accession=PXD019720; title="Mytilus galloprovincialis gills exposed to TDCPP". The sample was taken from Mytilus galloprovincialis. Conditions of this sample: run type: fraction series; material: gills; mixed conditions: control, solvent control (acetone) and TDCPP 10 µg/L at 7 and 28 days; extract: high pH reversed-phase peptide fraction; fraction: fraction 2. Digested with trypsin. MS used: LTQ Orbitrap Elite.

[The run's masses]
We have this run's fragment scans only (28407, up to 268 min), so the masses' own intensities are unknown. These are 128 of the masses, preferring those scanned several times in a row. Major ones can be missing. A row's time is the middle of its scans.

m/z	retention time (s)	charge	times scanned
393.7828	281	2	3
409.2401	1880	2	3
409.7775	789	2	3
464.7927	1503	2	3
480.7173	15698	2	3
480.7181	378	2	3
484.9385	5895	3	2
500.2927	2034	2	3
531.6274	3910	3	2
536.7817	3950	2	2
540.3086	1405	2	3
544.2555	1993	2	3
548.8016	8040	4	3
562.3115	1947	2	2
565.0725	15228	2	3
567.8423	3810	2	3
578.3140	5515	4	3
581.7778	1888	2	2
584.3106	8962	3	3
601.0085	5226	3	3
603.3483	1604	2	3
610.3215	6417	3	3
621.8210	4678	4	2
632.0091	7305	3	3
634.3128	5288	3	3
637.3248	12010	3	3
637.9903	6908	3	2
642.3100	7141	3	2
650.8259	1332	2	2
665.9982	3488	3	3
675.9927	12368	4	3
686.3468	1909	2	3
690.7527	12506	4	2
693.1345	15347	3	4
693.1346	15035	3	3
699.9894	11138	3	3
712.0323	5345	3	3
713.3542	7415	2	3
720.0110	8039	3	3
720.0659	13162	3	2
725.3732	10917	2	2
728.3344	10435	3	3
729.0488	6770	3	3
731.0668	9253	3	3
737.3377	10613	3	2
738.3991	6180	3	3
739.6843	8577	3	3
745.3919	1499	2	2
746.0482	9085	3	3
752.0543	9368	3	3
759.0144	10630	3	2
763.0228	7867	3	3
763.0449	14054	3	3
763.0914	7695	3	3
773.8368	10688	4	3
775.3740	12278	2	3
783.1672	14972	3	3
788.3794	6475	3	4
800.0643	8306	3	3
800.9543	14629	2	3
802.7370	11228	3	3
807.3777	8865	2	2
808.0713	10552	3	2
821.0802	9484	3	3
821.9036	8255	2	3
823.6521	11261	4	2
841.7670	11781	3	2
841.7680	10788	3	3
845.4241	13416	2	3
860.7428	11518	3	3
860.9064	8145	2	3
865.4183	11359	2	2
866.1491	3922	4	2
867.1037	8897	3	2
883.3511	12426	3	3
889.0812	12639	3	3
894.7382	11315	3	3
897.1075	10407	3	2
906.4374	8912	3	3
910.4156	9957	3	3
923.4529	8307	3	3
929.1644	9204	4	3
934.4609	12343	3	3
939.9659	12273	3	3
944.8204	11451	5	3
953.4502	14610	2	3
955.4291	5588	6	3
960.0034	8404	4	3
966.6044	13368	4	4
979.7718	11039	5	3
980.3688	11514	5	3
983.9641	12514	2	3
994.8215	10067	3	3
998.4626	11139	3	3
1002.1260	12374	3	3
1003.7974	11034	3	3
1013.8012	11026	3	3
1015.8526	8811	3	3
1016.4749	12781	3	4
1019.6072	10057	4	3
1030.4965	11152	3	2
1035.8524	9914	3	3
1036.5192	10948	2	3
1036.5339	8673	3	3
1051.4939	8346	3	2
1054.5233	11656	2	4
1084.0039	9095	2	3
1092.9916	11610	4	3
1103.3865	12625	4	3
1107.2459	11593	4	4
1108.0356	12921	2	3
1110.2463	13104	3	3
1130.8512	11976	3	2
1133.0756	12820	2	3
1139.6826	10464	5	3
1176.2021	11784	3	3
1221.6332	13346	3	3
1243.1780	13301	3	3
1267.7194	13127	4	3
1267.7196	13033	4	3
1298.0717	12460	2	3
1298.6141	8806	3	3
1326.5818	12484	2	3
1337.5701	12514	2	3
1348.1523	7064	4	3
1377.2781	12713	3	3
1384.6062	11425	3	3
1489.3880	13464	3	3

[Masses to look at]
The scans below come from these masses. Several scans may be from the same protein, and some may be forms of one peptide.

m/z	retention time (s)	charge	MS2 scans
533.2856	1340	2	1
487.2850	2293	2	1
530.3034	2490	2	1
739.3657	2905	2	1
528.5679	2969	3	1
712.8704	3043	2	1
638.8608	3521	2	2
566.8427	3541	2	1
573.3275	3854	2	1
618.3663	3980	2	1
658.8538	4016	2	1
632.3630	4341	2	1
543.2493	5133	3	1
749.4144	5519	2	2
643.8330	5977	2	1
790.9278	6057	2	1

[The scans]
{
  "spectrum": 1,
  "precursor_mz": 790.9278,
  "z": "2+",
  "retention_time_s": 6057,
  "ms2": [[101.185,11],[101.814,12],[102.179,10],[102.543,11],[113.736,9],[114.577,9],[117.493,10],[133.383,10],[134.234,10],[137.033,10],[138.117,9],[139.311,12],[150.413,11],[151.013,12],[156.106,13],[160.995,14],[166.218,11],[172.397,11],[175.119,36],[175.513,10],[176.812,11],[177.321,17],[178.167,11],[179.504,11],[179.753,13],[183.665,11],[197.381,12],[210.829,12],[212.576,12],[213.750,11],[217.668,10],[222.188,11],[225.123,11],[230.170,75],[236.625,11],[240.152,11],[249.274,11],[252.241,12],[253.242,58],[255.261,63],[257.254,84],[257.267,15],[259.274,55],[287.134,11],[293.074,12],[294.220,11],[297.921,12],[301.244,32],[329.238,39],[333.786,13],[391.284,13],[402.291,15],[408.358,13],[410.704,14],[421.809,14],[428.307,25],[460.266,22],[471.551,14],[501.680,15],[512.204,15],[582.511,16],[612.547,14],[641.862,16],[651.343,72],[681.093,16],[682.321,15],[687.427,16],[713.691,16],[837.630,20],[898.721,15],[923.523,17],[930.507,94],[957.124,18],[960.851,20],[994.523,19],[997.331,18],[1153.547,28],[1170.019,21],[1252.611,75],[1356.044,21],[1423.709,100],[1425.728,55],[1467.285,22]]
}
Peaks accounted for: 175.119: y1 +R, 651.343: y5, 1153.547: y10, 1252.611: y11 +V, 329.238: b1 +[TMT6plex]-V, 428.307: b2 +V, 687.427: b5 +AST, 930.507: b7 +QD, 287.134: y2-NH3, 301.244: a1, 230.170: intact tag
Plausible peptides:
1) [TMT6plex]-VVASTQDIYAER - 90%
Source protein: Coatomer subunit gamma (MGAL_10B001934, A0A8B6BSR2)

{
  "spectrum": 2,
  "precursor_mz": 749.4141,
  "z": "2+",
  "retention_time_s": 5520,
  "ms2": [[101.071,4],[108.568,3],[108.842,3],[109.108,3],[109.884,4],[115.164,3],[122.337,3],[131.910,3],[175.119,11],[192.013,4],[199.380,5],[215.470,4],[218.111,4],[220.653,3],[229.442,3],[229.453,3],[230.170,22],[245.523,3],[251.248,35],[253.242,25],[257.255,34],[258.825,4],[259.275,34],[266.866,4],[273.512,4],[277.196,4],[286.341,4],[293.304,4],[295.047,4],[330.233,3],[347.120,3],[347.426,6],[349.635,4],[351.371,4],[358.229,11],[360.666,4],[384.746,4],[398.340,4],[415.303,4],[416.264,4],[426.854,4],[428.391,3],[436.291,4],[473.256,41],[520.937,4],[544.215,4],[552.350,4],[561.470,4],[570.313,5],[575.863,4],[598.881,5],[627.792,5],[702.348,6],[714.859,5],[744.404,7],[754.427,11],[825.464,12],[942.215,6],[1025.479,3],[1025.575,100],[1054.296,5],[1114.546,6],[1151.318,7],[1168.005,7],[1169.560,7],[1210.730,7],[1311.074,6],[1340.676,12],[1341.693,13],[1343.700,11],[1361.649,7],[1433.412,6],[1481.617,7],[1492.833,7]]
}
Peaks accounted for: 175.119: y1 +R, 416.264: y3 +QL, 744.404: y6 +AQE, 1025.575: y9 +PLA, 358.229: b1 +[TMT6plex]-Q, 473.256: b2 +D, 570.313: b3 +P, 754.427: b5 +LA, 825.464: b6 +A, 330.233: a1, 101.071: immonium Q, 230.170: intact tag
Plausible peptides:
1) [TMT6plex]-QDPLAAQEQLR - 98%
Source protein: Cilia- and flagella-associated protein 91 (MGAL_10B051576, A0A8B6EW69)

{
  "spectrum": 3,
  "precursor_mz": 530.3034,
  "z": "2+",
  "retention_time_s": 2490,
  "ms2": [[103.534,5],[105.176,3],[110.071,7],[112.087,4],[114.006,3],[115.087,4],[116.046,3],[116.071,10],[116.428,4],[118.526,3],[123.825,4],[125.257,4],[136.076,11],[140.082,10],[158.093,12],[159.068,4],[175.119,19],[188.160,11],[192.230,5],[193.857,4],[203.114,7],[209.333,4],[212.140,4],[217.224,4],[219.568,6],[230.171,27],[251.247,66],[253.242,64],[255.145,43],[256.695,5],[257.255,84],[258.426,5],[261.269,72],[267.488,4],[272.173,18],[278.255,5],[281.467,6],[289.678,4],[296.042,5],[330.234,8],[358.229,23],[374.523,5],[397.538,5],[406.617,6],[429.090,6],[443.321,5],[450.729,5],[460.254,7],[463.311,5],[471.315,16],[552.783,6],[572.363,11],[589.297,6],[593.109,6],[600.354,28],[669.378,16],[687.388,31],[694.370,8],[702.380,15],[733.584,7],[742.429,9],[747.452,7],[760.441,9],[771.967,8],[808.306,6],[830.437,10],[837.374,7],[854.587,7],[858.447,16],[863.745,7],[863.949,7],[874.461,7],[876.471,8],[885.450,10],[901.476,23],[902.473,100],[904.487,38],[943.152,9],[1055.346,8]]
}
Peaks accounted for: 175.119: y1 +R, 272.173: y2 +P, 460.254: y4 +ST, 589.297: y5 +E, 702.380: y6 +L, 358.229: b1 +[TMT6plex]-Q, 471.315: b2 +L, 600.354: b3 +E, 687.388: b4 +S, 158.093: y1-NH3, 255.145: y2-NH3, 669.378: b4-H2O, 330.234: a1, 443.321: a2, 572.363: a3, 112.087: immonium R-NH3, 230.171: intact tag
Plausible peptides:
1) [TMT6plex]-QLESTPR - 99%
Source protein: protein-tyrosine-phosphatase (MGAL_10B073962, A0A8B6CWI5)

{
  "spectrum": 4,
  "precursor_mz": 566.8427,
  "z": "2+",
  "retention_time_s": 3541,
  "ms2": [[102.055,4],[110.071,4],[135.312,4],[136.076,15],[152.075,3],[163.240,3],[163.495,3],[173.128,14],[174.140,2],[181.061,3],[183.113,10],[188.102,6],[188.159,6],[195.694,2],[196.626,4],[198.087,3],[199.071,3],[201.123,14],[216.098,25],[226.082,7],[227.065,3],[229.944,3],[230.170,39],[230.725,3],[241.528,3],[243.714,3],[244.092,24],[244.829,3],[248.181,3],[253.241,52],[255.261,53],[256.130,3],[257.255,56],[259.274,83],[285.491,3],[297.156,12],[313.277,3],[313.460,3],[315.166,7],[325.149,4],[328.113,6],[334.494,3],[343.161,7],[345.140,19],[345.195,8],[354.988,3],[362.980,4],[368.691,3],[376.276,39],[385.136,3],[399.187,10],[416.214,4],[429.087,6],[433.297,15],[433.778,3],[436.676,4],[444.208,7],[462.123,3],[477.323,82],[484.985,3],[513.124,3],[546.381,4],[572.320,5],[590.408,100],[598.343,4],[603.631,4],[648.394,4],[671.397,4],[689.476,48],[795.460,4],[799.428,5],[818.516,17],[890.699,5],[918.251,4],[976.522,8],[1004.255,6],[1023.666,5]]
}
Peaks accounted for: 376.276: y1 +K[TMT6plex], 477.323: y2 +T, 590.408: y3 +I, 689.476: y4 +V, 818.516: y5 +E, 201.123: b2 +VT, 315.166: b3 +N, 444.208: b4 +E, 183.113: b2-H2O, 297.156: b3-H2O, 173.128: a2, 416.214: a4, 325.149: internal-NEV-H2O, 343.161: internal-NEV, 345.140: internal-TNE, 102.055: immonium E, 230.170: intact tag
Plausible peptides:
1) VTNEVITK[TMT6plex] - 99%
Source protein: Large ribosomal subunit protein eL31 (MGAL_10B053997, A0A8B6G8H6)

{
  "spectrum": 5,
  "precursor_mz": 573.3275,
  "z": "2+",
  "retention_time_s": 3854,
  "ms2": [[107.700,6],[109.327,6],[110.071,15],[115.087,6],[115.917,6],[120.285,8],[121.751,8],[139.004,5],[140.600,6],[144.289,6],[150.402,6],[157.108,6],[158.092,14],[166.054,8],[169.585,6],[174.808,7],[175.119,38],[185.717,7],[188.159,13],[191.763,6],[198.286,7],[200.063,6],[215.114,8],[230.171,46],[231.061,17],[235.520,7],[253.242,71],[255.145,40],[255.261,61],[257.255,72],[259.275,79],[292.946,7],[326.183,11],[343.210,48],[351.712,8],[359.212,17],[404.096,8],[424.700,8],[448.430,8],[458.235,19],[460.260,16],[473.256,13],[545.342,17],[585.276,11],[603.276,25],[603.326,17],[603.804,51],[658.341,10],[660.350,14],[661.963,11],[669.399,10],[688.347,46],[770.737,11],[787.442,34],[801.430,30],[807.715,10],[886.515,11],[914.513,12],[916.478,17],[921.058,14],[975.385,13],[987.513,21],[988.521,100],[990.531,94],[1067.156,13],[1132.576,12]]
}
Peaks accounted for: 175.119: y1 +R, 545.342: y5, 787.442: y7 +NQ, 359.212: b1 +[TMT6plex]-E, 473.256: b2 +N, 688.347: b4 +QS, 801.430: b5 +I, 914.513: b6 +L, 157.108: y1-H2O, 158.092: y1-NH3, 215.114: y2-NH3, 660.350: a4, 886.515: a6, 230.171: intact tag
Plausible peptides:
1) [TMT6plex]-ENQSILGR - 99%
Source protein: Cilia- and flagella-associated protein 97 (MGAL_10B037556, A0A8B6G465)

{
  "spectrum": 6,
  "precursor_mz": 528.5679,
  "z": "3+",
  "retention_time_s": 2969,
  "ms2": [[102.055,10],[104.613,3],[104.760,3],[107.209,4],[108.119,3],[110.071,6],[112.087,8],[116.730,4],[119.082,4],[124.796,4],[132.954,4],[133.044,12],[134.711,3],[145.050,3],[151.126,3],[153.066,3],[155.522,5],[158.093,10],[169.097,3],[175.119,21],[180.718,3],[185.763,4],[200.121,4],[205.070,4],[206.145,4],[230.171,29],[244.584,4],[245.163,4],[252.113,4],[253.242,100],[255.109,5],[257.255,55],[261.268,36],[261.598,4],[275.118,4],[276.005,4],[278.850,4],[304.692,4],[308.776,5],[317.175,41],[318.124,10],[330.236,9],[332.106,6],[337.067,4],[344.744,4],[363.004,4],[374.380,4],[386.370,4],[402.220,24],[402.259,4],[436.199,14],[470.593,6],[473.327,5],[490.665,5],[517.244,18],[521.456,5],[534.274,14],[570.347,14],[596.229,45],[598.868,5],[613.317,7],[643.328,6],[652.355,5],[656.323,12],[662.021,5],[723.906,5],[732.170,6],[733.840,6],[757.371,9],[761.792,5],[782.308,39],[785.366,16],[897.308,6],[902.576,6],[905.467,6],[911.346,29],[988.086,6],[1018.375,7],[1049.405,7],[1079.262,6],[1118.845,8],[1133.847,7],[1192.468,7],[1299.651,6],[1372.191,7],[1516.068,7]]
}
Peaks accounted for: 175.119: y1 +R, 436.199: y3 +TC[Carbamidomethyl], 596.229: y4 +C[Carbamidomethyl], 782.308: y5 +W, 911.346: y6 +E, 402.220: b2 +[TMT6plex]-GD, 517.244: b3 +D, 158.093: y1-NH3, 318.124: y2-NH3, 656.323: b4-NH3, 785.366: b5-NH3, 102.055: immonium E, 112.087: immonium R-NH3, 133.044: immonium C(cam), 230.171: intact tag
Plausible peptides:
1) [TMT6plex]-GDDREWC[Carbamidomethyl]TC[Carbamidomethyl]R - 99%
Source protein: Uncharacterized protein (AM593_05816, A0A3L5TSW9)

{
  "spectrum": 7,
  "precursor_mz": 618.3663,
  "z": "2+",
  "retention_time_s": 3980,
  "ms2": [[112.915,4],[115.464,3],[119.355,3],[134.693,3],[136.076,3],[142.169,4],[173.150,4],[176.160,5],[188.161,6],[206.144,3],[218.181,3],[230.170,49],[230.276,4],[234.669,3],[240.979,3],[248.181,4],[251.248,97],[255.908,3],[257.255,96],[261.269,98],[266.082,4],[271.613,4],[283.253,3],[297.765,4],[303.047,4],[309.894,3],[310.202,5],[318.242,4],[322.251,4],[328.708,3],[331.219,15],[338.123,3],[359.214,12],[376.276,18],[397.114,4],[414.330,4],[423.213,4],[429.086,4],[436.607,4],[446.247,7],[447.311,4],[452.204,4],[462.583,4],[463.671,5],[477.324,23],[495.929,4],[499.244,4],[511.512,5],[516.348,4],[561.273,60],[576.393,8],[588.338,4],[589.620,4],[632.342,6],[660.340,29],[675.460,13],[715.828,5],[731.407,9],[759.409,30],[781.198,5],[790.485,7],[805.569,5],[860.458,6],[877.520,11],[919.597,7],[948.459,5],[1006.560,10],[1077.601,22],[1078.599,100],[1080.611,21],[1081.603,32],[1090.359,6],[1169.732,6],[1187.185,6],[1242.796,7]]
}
Peaks accounted for: 376.276: y1 +K[TMT6plex], 477.324: y2 +T, 576.393: y3 +V, 675.460: y4 +V, 790.485: y5 +D, 877.520: y6 +S, 359.214: b1 +[TMT6plex]-E, 446.247: b2 +S, 561.273: b3 +D, 660.340: b4 +V, 759.409: b5 +V, 860.458: b6 +T, 331.219: a1, 632.342: a4, 230.170: intact tag
Plausible peptides:
1) [TMT6plex]-ESDVVTK[TMT6plex] - 99%
Source protein: Annexin (MGAL_10B048093, A0A8B6F861)

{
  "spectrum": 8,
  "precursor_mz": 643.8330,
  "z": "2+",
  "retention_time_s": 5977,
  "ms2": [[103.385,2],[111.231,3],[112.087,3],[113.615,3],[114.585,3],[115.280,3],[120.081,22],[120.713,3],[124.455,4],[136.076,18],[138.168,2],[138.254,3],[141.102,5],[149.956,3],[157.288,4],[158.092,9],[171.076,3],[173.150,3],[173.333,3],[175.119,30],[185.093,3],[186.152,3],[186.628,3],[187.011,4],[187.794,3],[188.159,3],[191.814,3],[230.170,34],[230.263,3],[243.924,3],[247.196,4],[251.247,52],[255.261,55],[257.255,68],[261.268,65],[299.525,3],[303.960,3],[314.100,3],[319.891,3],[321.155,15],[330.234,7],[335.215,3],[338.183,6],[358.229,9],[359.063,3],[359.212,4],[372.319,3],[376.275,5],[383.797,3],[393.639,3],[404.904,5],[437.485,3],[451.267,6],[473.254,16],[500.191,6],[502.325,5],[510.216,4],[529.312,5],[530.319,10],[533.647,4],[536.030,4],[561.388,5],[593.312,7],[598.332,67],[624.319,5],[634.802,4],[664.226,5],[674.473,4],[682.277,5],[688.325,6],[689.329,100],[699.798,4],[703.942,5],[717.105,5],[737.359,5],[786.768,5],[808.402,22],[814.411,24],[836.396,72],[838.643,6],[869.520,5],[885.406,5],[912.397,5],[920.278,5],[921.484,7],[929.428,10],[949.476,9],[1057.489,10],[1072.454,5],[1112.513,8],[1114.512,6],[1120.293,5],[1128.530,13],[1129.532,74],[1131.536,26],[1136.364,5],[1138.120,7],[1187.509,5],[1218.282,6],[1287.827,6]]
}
Peaks accounted for: 175.119: y1 +R, 338.183: y2 +Y, 451.267: y3 +I, 598.332: y4 +F, 814.411: y6 +TD, 929.428: y7 +D, 358.229: b1 +[TMT6plex]-Q, 473.254: b2 +D, 689.329: b4 +TD, 836.396: b5 +F, 949.476: b6 +I, 158.092: y1-NH3, 321.155: y2-NH3, 912.397: y7-NH3, 330.234: a1, 808.402: a5, 921.484: a6, 112.087: immonium R-NH3, 120.081: immonium F, 136.076: immonium Y, 230.170: intact tag
Plausible peptides:
1) [TMT6plex]-QDTDFIYR - 98%
Source protein: protein-tyrosine-phosphatase (MGAL_10B073962, A0A8B6CWI5)

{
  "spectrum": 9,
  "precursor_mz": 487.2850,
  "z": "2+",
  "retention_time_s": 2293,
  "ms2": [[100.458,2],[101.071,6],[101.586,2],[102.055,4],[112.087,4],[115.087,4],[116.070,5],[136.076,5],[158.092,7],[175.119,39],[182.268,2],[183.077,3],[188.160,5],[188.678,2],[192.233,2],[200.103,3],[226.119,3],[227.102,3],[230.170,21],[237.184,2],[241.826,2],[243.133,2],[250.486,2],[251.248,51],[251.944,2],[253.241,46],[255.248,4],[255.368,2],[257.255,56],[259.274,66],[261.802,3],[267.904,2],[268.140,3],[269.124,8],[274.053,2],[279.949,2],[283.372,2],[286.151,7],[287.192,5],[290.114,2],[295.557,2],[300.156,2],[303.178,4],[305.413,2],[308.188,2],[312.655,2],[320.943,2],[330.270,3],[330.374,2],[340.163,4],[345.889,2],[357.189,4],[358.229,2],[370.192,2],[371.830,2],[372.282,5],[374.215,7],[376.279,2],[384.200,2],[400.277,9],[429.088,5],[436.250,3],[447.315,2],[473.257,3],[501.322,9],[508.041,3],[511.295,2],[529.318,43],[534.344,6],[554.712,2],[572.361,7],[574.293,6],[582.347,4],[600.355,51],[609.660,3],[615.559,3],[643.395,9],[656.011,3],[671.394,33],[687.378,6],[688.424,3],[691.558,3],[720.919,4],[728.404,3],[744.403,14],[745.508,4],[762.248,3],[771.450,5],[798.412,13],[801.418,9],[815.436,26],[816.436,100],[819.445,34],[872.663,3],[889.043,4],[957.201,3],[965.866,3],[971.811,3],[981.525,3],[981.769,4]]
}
Peaks accounted for: 175.119: y1 +R, 303.178: y2 +Q, 374.215: y3 +A, 574.293: y5 +EA, 687.378: y6 +L, 287.192: b1 +[TMT6plex]-G, 400.277: b2 +L, 529.318: b3 +E, 600.355: b4 +A, 671.394: b5 +A, 158.092: y1-NH3, 286.151: y2-NH3, 357.189: y3-NH3, 582.347: b4-H2O, 372.282: a2, 501.322: a3, 572.361: a4, 643.395: a5, 101.071: immonium Q, 102.055: immonium E, 112.087: immonium R-NH3, 230.170: intact tag
Plausible peptides:
1) [TMT6plex]-GLEAAQR - 98%
Source protein: Filamin (MGAL_10B000650, A0A8B6DL76)

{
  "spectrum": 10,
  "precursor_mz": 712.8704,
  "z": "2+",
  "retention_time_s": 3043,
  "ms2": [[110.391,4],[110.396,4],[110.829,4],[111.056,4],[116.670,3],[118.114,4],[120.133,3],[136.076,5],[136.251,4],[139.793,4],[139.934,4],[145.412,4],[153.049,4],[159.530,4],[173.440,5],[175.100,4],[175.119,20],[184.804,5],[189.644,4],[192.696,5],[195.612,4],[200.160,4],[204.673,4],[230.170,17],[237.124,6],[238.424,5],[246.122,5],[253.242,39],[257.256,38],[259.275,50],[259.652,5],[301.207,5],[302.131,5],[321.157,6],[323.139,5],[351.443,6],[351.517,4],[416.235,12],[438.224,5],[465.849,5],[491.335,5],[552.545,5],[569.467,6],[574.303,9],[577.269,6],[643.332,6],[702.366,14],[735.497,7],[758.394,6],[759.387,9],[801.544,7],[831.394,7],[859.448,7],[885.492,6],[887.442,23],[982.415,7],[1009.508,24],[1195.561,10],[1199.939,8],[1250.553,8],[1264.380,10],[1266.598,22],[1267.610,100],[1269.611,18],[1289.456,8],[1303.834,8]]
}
Peaks accounted for: 175.119: y1 +R, 1009.508: y9, 301.207: b1 +[TMT6plex]-A, 416.235: b2 +D, 574.303: b4 +TG, 702.366: b5 +Q, 759.387: b6 +G, 887.442: b7 +Q, 321.157: y2-NH3, 859.448: a7, 136.076: immonium Y, 230.170: intact tag
Plausible peptides:
1) [TMT6plex]-ADTGQGQVTYR - 99%
Source protein: Upstream stimulatory factor (MGAL_10B045690, A0A8B6DLM5)

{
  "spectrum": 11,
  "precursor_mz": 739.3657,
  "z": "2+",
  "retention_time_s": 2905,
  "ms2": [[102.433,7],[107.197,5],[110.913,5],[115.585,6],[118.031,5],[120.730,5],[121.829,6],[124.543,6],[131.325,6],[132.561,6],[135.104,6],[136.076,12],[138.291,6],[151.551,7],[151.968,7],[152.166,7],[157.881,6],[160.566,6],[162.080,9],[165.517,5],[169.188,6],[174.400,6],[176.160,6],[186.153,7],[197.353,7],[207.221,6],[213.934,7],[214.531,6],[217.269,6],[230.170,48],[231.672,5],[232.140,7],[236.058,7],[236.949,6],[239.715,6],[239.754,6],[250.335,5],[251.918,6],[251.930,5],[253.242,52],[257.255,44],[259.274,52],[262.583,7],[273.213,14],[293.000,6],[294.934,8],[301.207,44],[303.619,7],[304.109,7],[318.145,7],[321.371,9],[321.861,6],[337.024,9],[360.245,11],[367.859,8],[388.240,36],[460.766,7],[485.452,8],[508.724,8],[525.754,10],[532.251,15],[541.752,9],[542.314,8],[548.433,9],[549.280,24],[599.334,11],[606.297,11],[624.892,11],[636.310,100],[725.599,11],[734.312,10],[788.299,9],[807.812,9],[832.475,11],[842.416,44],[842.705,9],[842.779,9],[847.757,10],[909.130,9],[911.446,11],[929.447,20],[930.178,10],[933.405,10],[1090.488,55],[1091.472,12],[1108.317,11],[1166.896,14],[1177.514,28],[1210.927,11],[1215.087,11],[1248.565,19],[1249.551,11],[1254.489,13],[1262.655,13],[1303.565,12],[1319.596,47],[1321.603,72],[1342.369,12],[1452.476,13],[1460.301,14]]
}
Peaks accounted for: 232.140: y2 +GR, 549.280: y5 +PGY, 636.310: y6 +S, 1090.488: y12, 1177.514: y13 +S, 301.207: b1 +[TMT6plex]-A, 388.240: b2 +S, 542.314: b4 +PG, 599.334: b5 +G, 842.416: b8 +AGD, 929.447: b9 +S, 532.251: y5-NH3, 734.312: y7-NH3, 911.446: b9-H2O, 273.213: a1, 360.245: a2, 318.145: internal-PGY, 136.076: immonium Y, 230.170: intact tag
Plausible peptides:
1) [TMT6plex]-ASPGGAGDSPGYGR - 99%
Source protein: C2HC/C3H-type domain-containing protein (MGAL_10B009777, A0A8B6FIL2)

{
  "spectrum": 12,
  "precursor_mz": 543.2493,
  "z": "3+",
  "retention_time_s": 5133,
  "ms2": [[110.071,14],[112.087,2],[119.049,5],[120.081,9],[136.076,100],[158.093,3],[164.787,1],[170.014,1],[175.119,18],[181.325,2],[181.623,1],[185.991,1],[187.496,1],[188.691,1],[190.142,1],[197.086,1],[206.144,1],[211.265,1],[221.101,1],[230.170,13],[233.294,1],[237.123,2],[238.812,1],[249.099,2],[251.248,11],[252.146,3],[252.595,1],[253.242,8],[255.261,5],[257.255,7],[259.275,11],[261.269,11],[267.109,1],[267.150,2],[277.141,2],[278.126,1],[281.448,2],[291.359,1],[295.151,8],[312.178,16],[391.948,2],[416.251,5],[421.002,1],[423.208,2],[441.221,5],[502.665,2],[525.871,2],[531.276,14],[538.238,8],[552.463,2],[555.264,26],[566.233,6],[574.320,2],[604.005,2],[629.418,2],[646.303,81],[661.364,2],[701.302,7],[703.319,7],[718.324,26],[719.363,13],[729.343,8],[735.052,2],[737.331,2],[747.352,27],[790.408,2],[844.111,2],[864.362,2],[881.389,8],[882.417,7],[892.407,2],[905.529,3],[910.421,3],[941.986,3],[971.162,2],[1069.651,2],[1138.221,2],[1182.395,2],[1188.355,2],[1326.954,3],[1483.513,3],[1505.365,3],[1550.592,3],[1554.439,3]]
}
Peaks accounted for: 175.119: y1 +R, 312.178: y2 +H, 441.221: y3 +E, 555.264: y4 +N, 718.324: y5 +Y, 881.389: y6 +Y, 416.251: b1 +[TMT6plex]-W, 531.276: b2 +D, 646.303: b3 +D, 747.352: b4 +T, 910.421: b5 +Y, 158.093: y1-NH3, 295.151: y2-NH3, 423.208: y3-H2O, 538.238: y4-NH3, 701.302: y5-NH3, 864.362: y6-NH3, 729.343: b4-H2O, 892.407: b5-H2O, 882.417: a5, 249.099: internal-EH-H2O, 267.109: internal-EH, 110.071: immonium H, 112.087: immonium R-NH3, 136.076: immonium Y, 230.170: intact tag
Plausible peptides:
1) [TMT6plex]-WDDTYYNEHR - 99%
Source protein: Cilia- and flagella-associated protein 97 (MGAL_10B037556, A0A8B6G465)

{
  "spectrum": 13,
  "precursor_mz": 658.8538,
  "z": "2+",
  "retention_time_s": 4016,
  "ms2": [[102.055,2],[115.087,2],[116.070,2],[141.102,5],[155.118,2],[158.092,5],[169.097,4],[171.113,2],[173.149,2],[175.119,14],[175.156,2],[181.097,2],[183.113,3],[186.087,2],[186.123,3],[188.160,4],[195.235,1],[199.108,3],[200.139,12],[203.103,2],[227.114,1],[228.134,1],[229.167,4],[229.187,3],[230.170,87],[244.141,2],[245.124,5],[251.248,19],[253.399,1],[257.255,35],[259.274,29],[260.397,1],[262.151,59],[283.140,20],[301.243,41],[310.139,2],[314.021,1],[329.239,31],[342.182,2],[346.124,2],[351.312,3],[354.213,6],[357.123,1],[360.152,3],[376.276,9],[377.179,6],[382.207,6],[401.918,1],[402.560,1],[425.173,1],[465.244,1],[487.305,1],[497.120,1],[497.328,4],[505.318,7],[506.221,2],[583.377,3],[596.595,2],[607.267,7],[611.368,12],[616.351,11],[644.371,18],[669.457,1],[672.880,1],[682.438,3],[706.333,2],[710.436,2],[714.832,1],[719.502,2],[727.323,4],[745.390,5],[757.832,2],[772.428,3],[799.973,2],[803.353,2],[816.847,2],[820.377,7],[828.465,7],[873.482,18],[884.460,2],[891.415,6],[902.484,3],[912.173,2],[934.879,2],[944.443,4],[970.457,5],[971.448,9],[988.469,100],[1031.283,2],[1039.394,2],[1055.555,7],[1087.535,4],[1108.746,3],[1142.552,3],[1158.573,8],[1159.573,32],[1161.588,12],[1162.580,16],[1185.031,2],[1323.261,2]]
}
Peaks accounted for: 175.119: y1 +R, 262.151: y2 +S, 377.179: y3 +D, 506.221: y4 +E, 607.267: y5 +T, 706.333: y6 +V, 820.377: y7 +N, 891.415: y8 +A, 988.469: y9 +P, 329.239: b1 +[TMT6plex]-V, 497.328: b3 +PA, 611.368: b4 +N, 710.436: b5 +V, 1055.555: b8 +TED, 158.092: y1-NH3, 244.141: y2-H2O, 245.124: y2-NH3, 360.152: y3-NH3, 803.353: y7-NH3, 970.457: y9-H2O, 971.448: y9-NH3, 301.243: a1, 583.377: a4, 141.102: internal-PA-CO, 169.097: internal-PA, 186.087: internal-AN, 283.140: internal-PAN, 346.124: internal-TED, 382.207: internal-PANV, 102.055: immonium E, 230.170: intact tag
Plausible peptides:
1) [TMT6plex]-VPANVTEDSR - 99%
Source protein: Filamin (MGAL_10B000650, A0A8B6DL76)

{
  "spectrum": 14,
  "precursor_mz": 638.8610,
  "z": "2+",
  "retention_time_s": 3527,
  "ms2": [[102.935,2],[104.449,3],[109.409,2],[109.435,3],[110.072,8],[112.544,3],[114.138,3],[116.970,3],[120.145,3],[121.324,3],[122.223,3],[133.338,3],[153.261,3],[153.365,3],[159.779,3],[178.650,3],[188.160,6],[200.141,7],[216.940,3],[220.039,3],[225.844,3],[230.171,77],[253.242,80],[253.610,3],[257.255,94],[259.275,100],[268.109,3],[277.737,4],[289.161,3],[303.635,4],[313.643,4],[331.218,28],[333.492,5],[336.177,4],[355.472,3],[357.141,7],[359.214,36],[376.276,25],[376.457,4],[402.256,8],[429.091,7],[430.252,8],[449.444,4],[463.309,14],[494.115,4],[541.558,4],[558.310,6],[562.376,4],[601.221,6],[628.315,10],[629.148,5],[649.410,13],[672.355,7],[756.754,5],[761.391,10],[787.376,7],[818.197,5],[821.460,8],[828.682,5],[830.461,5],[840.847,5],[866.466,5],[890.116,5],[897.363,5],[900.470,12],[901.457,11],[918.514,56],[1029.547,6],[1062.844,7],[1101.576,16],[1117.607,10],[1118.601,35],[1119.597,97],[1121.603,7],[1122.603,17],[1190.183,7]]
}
Peaks accounted for: 376.276: y1 +K[TMT6plex], 463.309: y2 +S, 562.376: y3 +V, 649.410: y4 +S, 821.460: y6 +GD, 918.514: y7 +P, 359.214: b1 +[TMT6plex]-E, 628.315: b4 +PGD, 901.457: b7 +SVS, 331.218: a1, 357.141: internal-PGDS, 230.171: intact tag
Plausible peptides:
1) [TMT6plex]-EPGDSVSK[TMT6plex] - 85%
Source protein: Coatomer subunit gamma (MGAL_10B001934, A0A8B6BSR2)

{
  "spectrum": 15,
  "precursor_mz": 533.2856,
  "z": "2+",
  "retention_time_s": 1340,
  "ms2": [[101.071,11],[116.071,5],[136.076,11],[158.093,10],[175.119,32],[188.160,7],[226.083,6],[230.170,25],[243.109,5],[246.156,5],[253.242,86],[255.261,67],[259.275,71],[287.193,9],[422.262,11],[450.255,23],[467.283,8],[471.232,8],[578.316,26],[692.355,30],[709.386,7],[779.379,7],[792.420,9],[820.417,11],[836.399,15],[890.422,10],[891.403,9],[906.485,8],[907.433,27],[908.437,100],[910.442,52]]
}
Peaks accounted for: 175.119: y1 +R, 246.156: y2 +A, 779.379: y6, 287.193: b1 +[TMT6plex]-G, 450.255: b2 +Y, 578.316: b3 +Q, 692.355: b4 +N, 820.417: b5 +Q, 158.093: y1-NH3, 471.232: y4-NH3, 422.262: a2, 792.420: a5, 101.071: immonium Q, 136.076: immonium Y, 230.170: intact tag
Plausible peptides:
1) [TMT6plex]-GYQNQAR - 90%
Source protein: Cilia- and flagella-associated protein 91 (MGAL_10B051576, A0A8B6EW69)

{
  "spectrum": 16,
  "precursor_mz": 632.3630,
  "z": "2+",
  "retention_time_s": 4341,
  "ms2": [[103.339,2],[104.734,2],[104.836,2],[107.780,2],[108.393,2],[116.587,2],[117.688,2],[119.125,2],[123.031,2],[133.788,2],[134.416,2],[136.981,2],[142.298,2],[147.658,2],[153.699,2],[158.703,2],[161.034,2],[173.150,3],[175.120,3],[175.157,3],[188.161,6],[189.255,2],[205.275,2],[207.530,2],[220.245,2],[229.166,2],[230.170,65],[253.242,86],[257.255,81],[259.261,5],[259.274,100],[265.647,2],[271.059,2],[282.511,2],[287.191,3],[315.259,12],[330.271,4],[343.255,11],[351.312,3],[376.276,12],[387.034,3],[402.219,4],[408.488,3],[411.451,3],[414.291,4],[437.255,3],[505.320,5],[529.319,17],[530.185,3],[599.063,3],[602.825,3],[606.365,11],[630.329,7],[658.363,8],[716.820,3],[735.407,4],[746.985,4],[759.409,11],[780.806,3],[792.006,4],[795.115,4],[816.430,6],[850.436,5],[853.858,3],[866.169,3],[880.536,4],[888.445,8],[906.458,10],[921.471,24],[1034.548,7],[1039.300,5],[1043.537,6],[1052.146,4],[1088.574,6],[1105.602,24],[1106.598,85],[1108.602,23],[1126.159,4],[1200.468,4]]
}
Peaks accounted for: 376.276: y1 +K[TMT6plex], 505.320: y2 +E, 606.365: y3 +T, 735.407: y4 +E, 850.436: y5 +D, 921.471: y6 +A, 343.255: b1 +[TMT6plex]-L, 414.291: b2 +A, 529.319: b3 +D, 658.363: b4 +E, 759.409: b5 +T, 888.445: b6 +E, 315.259: a1, 230.170: intact tag
Plausible peptides:
1) [TMT6plex]-LADETEK[TMT6plex] - 99%
Source protein: Tektin (MGAL_10B025588, A0A8B6GPN2)

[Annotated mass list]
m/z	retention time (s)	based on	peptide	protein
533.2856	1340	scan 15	[TMT6plex]-GYQNQAR	Cilia- and flagella-associated protein 91 (A0A8B6EW69)
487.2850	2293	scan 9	[TMT6plex]-GLEAAQR	Filamin (A0A8B6DL76)
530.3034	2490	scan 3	[TMT6plex]-QLESTPR	protein-tyrosine-phosphatase (A0A8B6CWI5)
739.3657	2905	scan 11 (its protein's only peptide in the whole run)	[TMT6plex]-ASPGGAGDSPGYGR	C2HC/C3H-type domain-containing protein (A0A8B6FIL2) (rests on one peptide)
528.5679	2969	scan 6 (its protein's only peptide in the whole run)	[TMT6plex]-GDDREWC[Carbamidomethyl]TC[Carbamidomethyl]R	Uncharacterized protein (A0A3L5TSW9) (rests on one peptide)
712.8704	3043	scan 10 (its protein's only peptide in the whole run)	[TMT6plex]-ADTGQGQVTYR	Upstream stimulatory factor (A0A8B6DLM5) (rests on one peptide)
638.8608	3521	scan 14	[TMT6plex]-EPGDSVSK[TMT6plex]	Coatomer subunit gamma (A0A8B6BSR2)
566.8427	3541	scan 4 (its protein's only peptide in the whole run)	VTNEVITK[TMT6plex]	Large ribosomal subunit protein eL31 (A0A8B6G8H6) (rests on one peptide)
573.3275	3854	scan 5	[TMT6plex]-ENQSILGR	Cilia- and flagella-associated protein 97 (A0A8B6G465)
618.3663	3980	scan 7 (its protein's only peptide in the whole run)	[TMT6plex]-ESDVVTK[TMT6plex]	Annexin (A0A8B6F861) (rests on one peptide)
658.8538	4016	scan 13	[TMT6plex]-VPANVTEDSR	Filamin (A0A8B6DL76)
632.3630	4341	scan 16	[TMT6plex]-LADETEK[TMT6plex]	Tektin (A0A8B6GPN2)
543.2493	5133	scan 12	[TMT6plex]-WDDTYYNEHR	Cilia- and flagella-associated protein 97 (A0A8B6G465)
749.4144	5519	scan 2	[TMT6plex]-QDPLAAQEQLR	Cilia- and flagella-associated protein 91 (A0A8B6EW69)
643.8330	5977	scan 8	[TMT6plex]-QDTDFIYR	protein-tyrosine-phosphatase (A0A8B6CWI5)
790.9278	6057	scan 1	[TMT6plex]-VVASTQDIYAER	Coatomer subunit gamma (A0A8B6BSR2)

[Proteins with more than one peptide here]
- Scans 1 and 14: 2 peptides of Coatomer subunit gamma (MGAL_10B001934, A0A8B6BSR2). These scans cover residues 593-600 and 605-616 of its 874 residues.
- Scans 2 and 15: 2 peptides of Cilia- and flagella-associated protein 91 (MGAL_10B051576, A0A8B6EW69). These scans cover residues 88-94 and 152-162 of its 735 residues.
- Scans 3 and 8: 2 peptides of protein-tyrosine-phosphatase (MGAL_10B073962, A0A8B6CWI5). These scans cover residues 310-317 and 330-336 of its 519 residues.
- Scans 5 and 12: 2 peptides of Cilia- and flagella-associated protein 97 (MGAL_10B037556, A0A8B6G465). These scans cover residues 20-29 and 114-121 of its 207 residues.
- Scans 9 and 13: 2 peptides of Filamin (MGAL_10B000650, A0A8B6DL76). These scans cover residues 297-303 and 565-574 of its 2050 residues.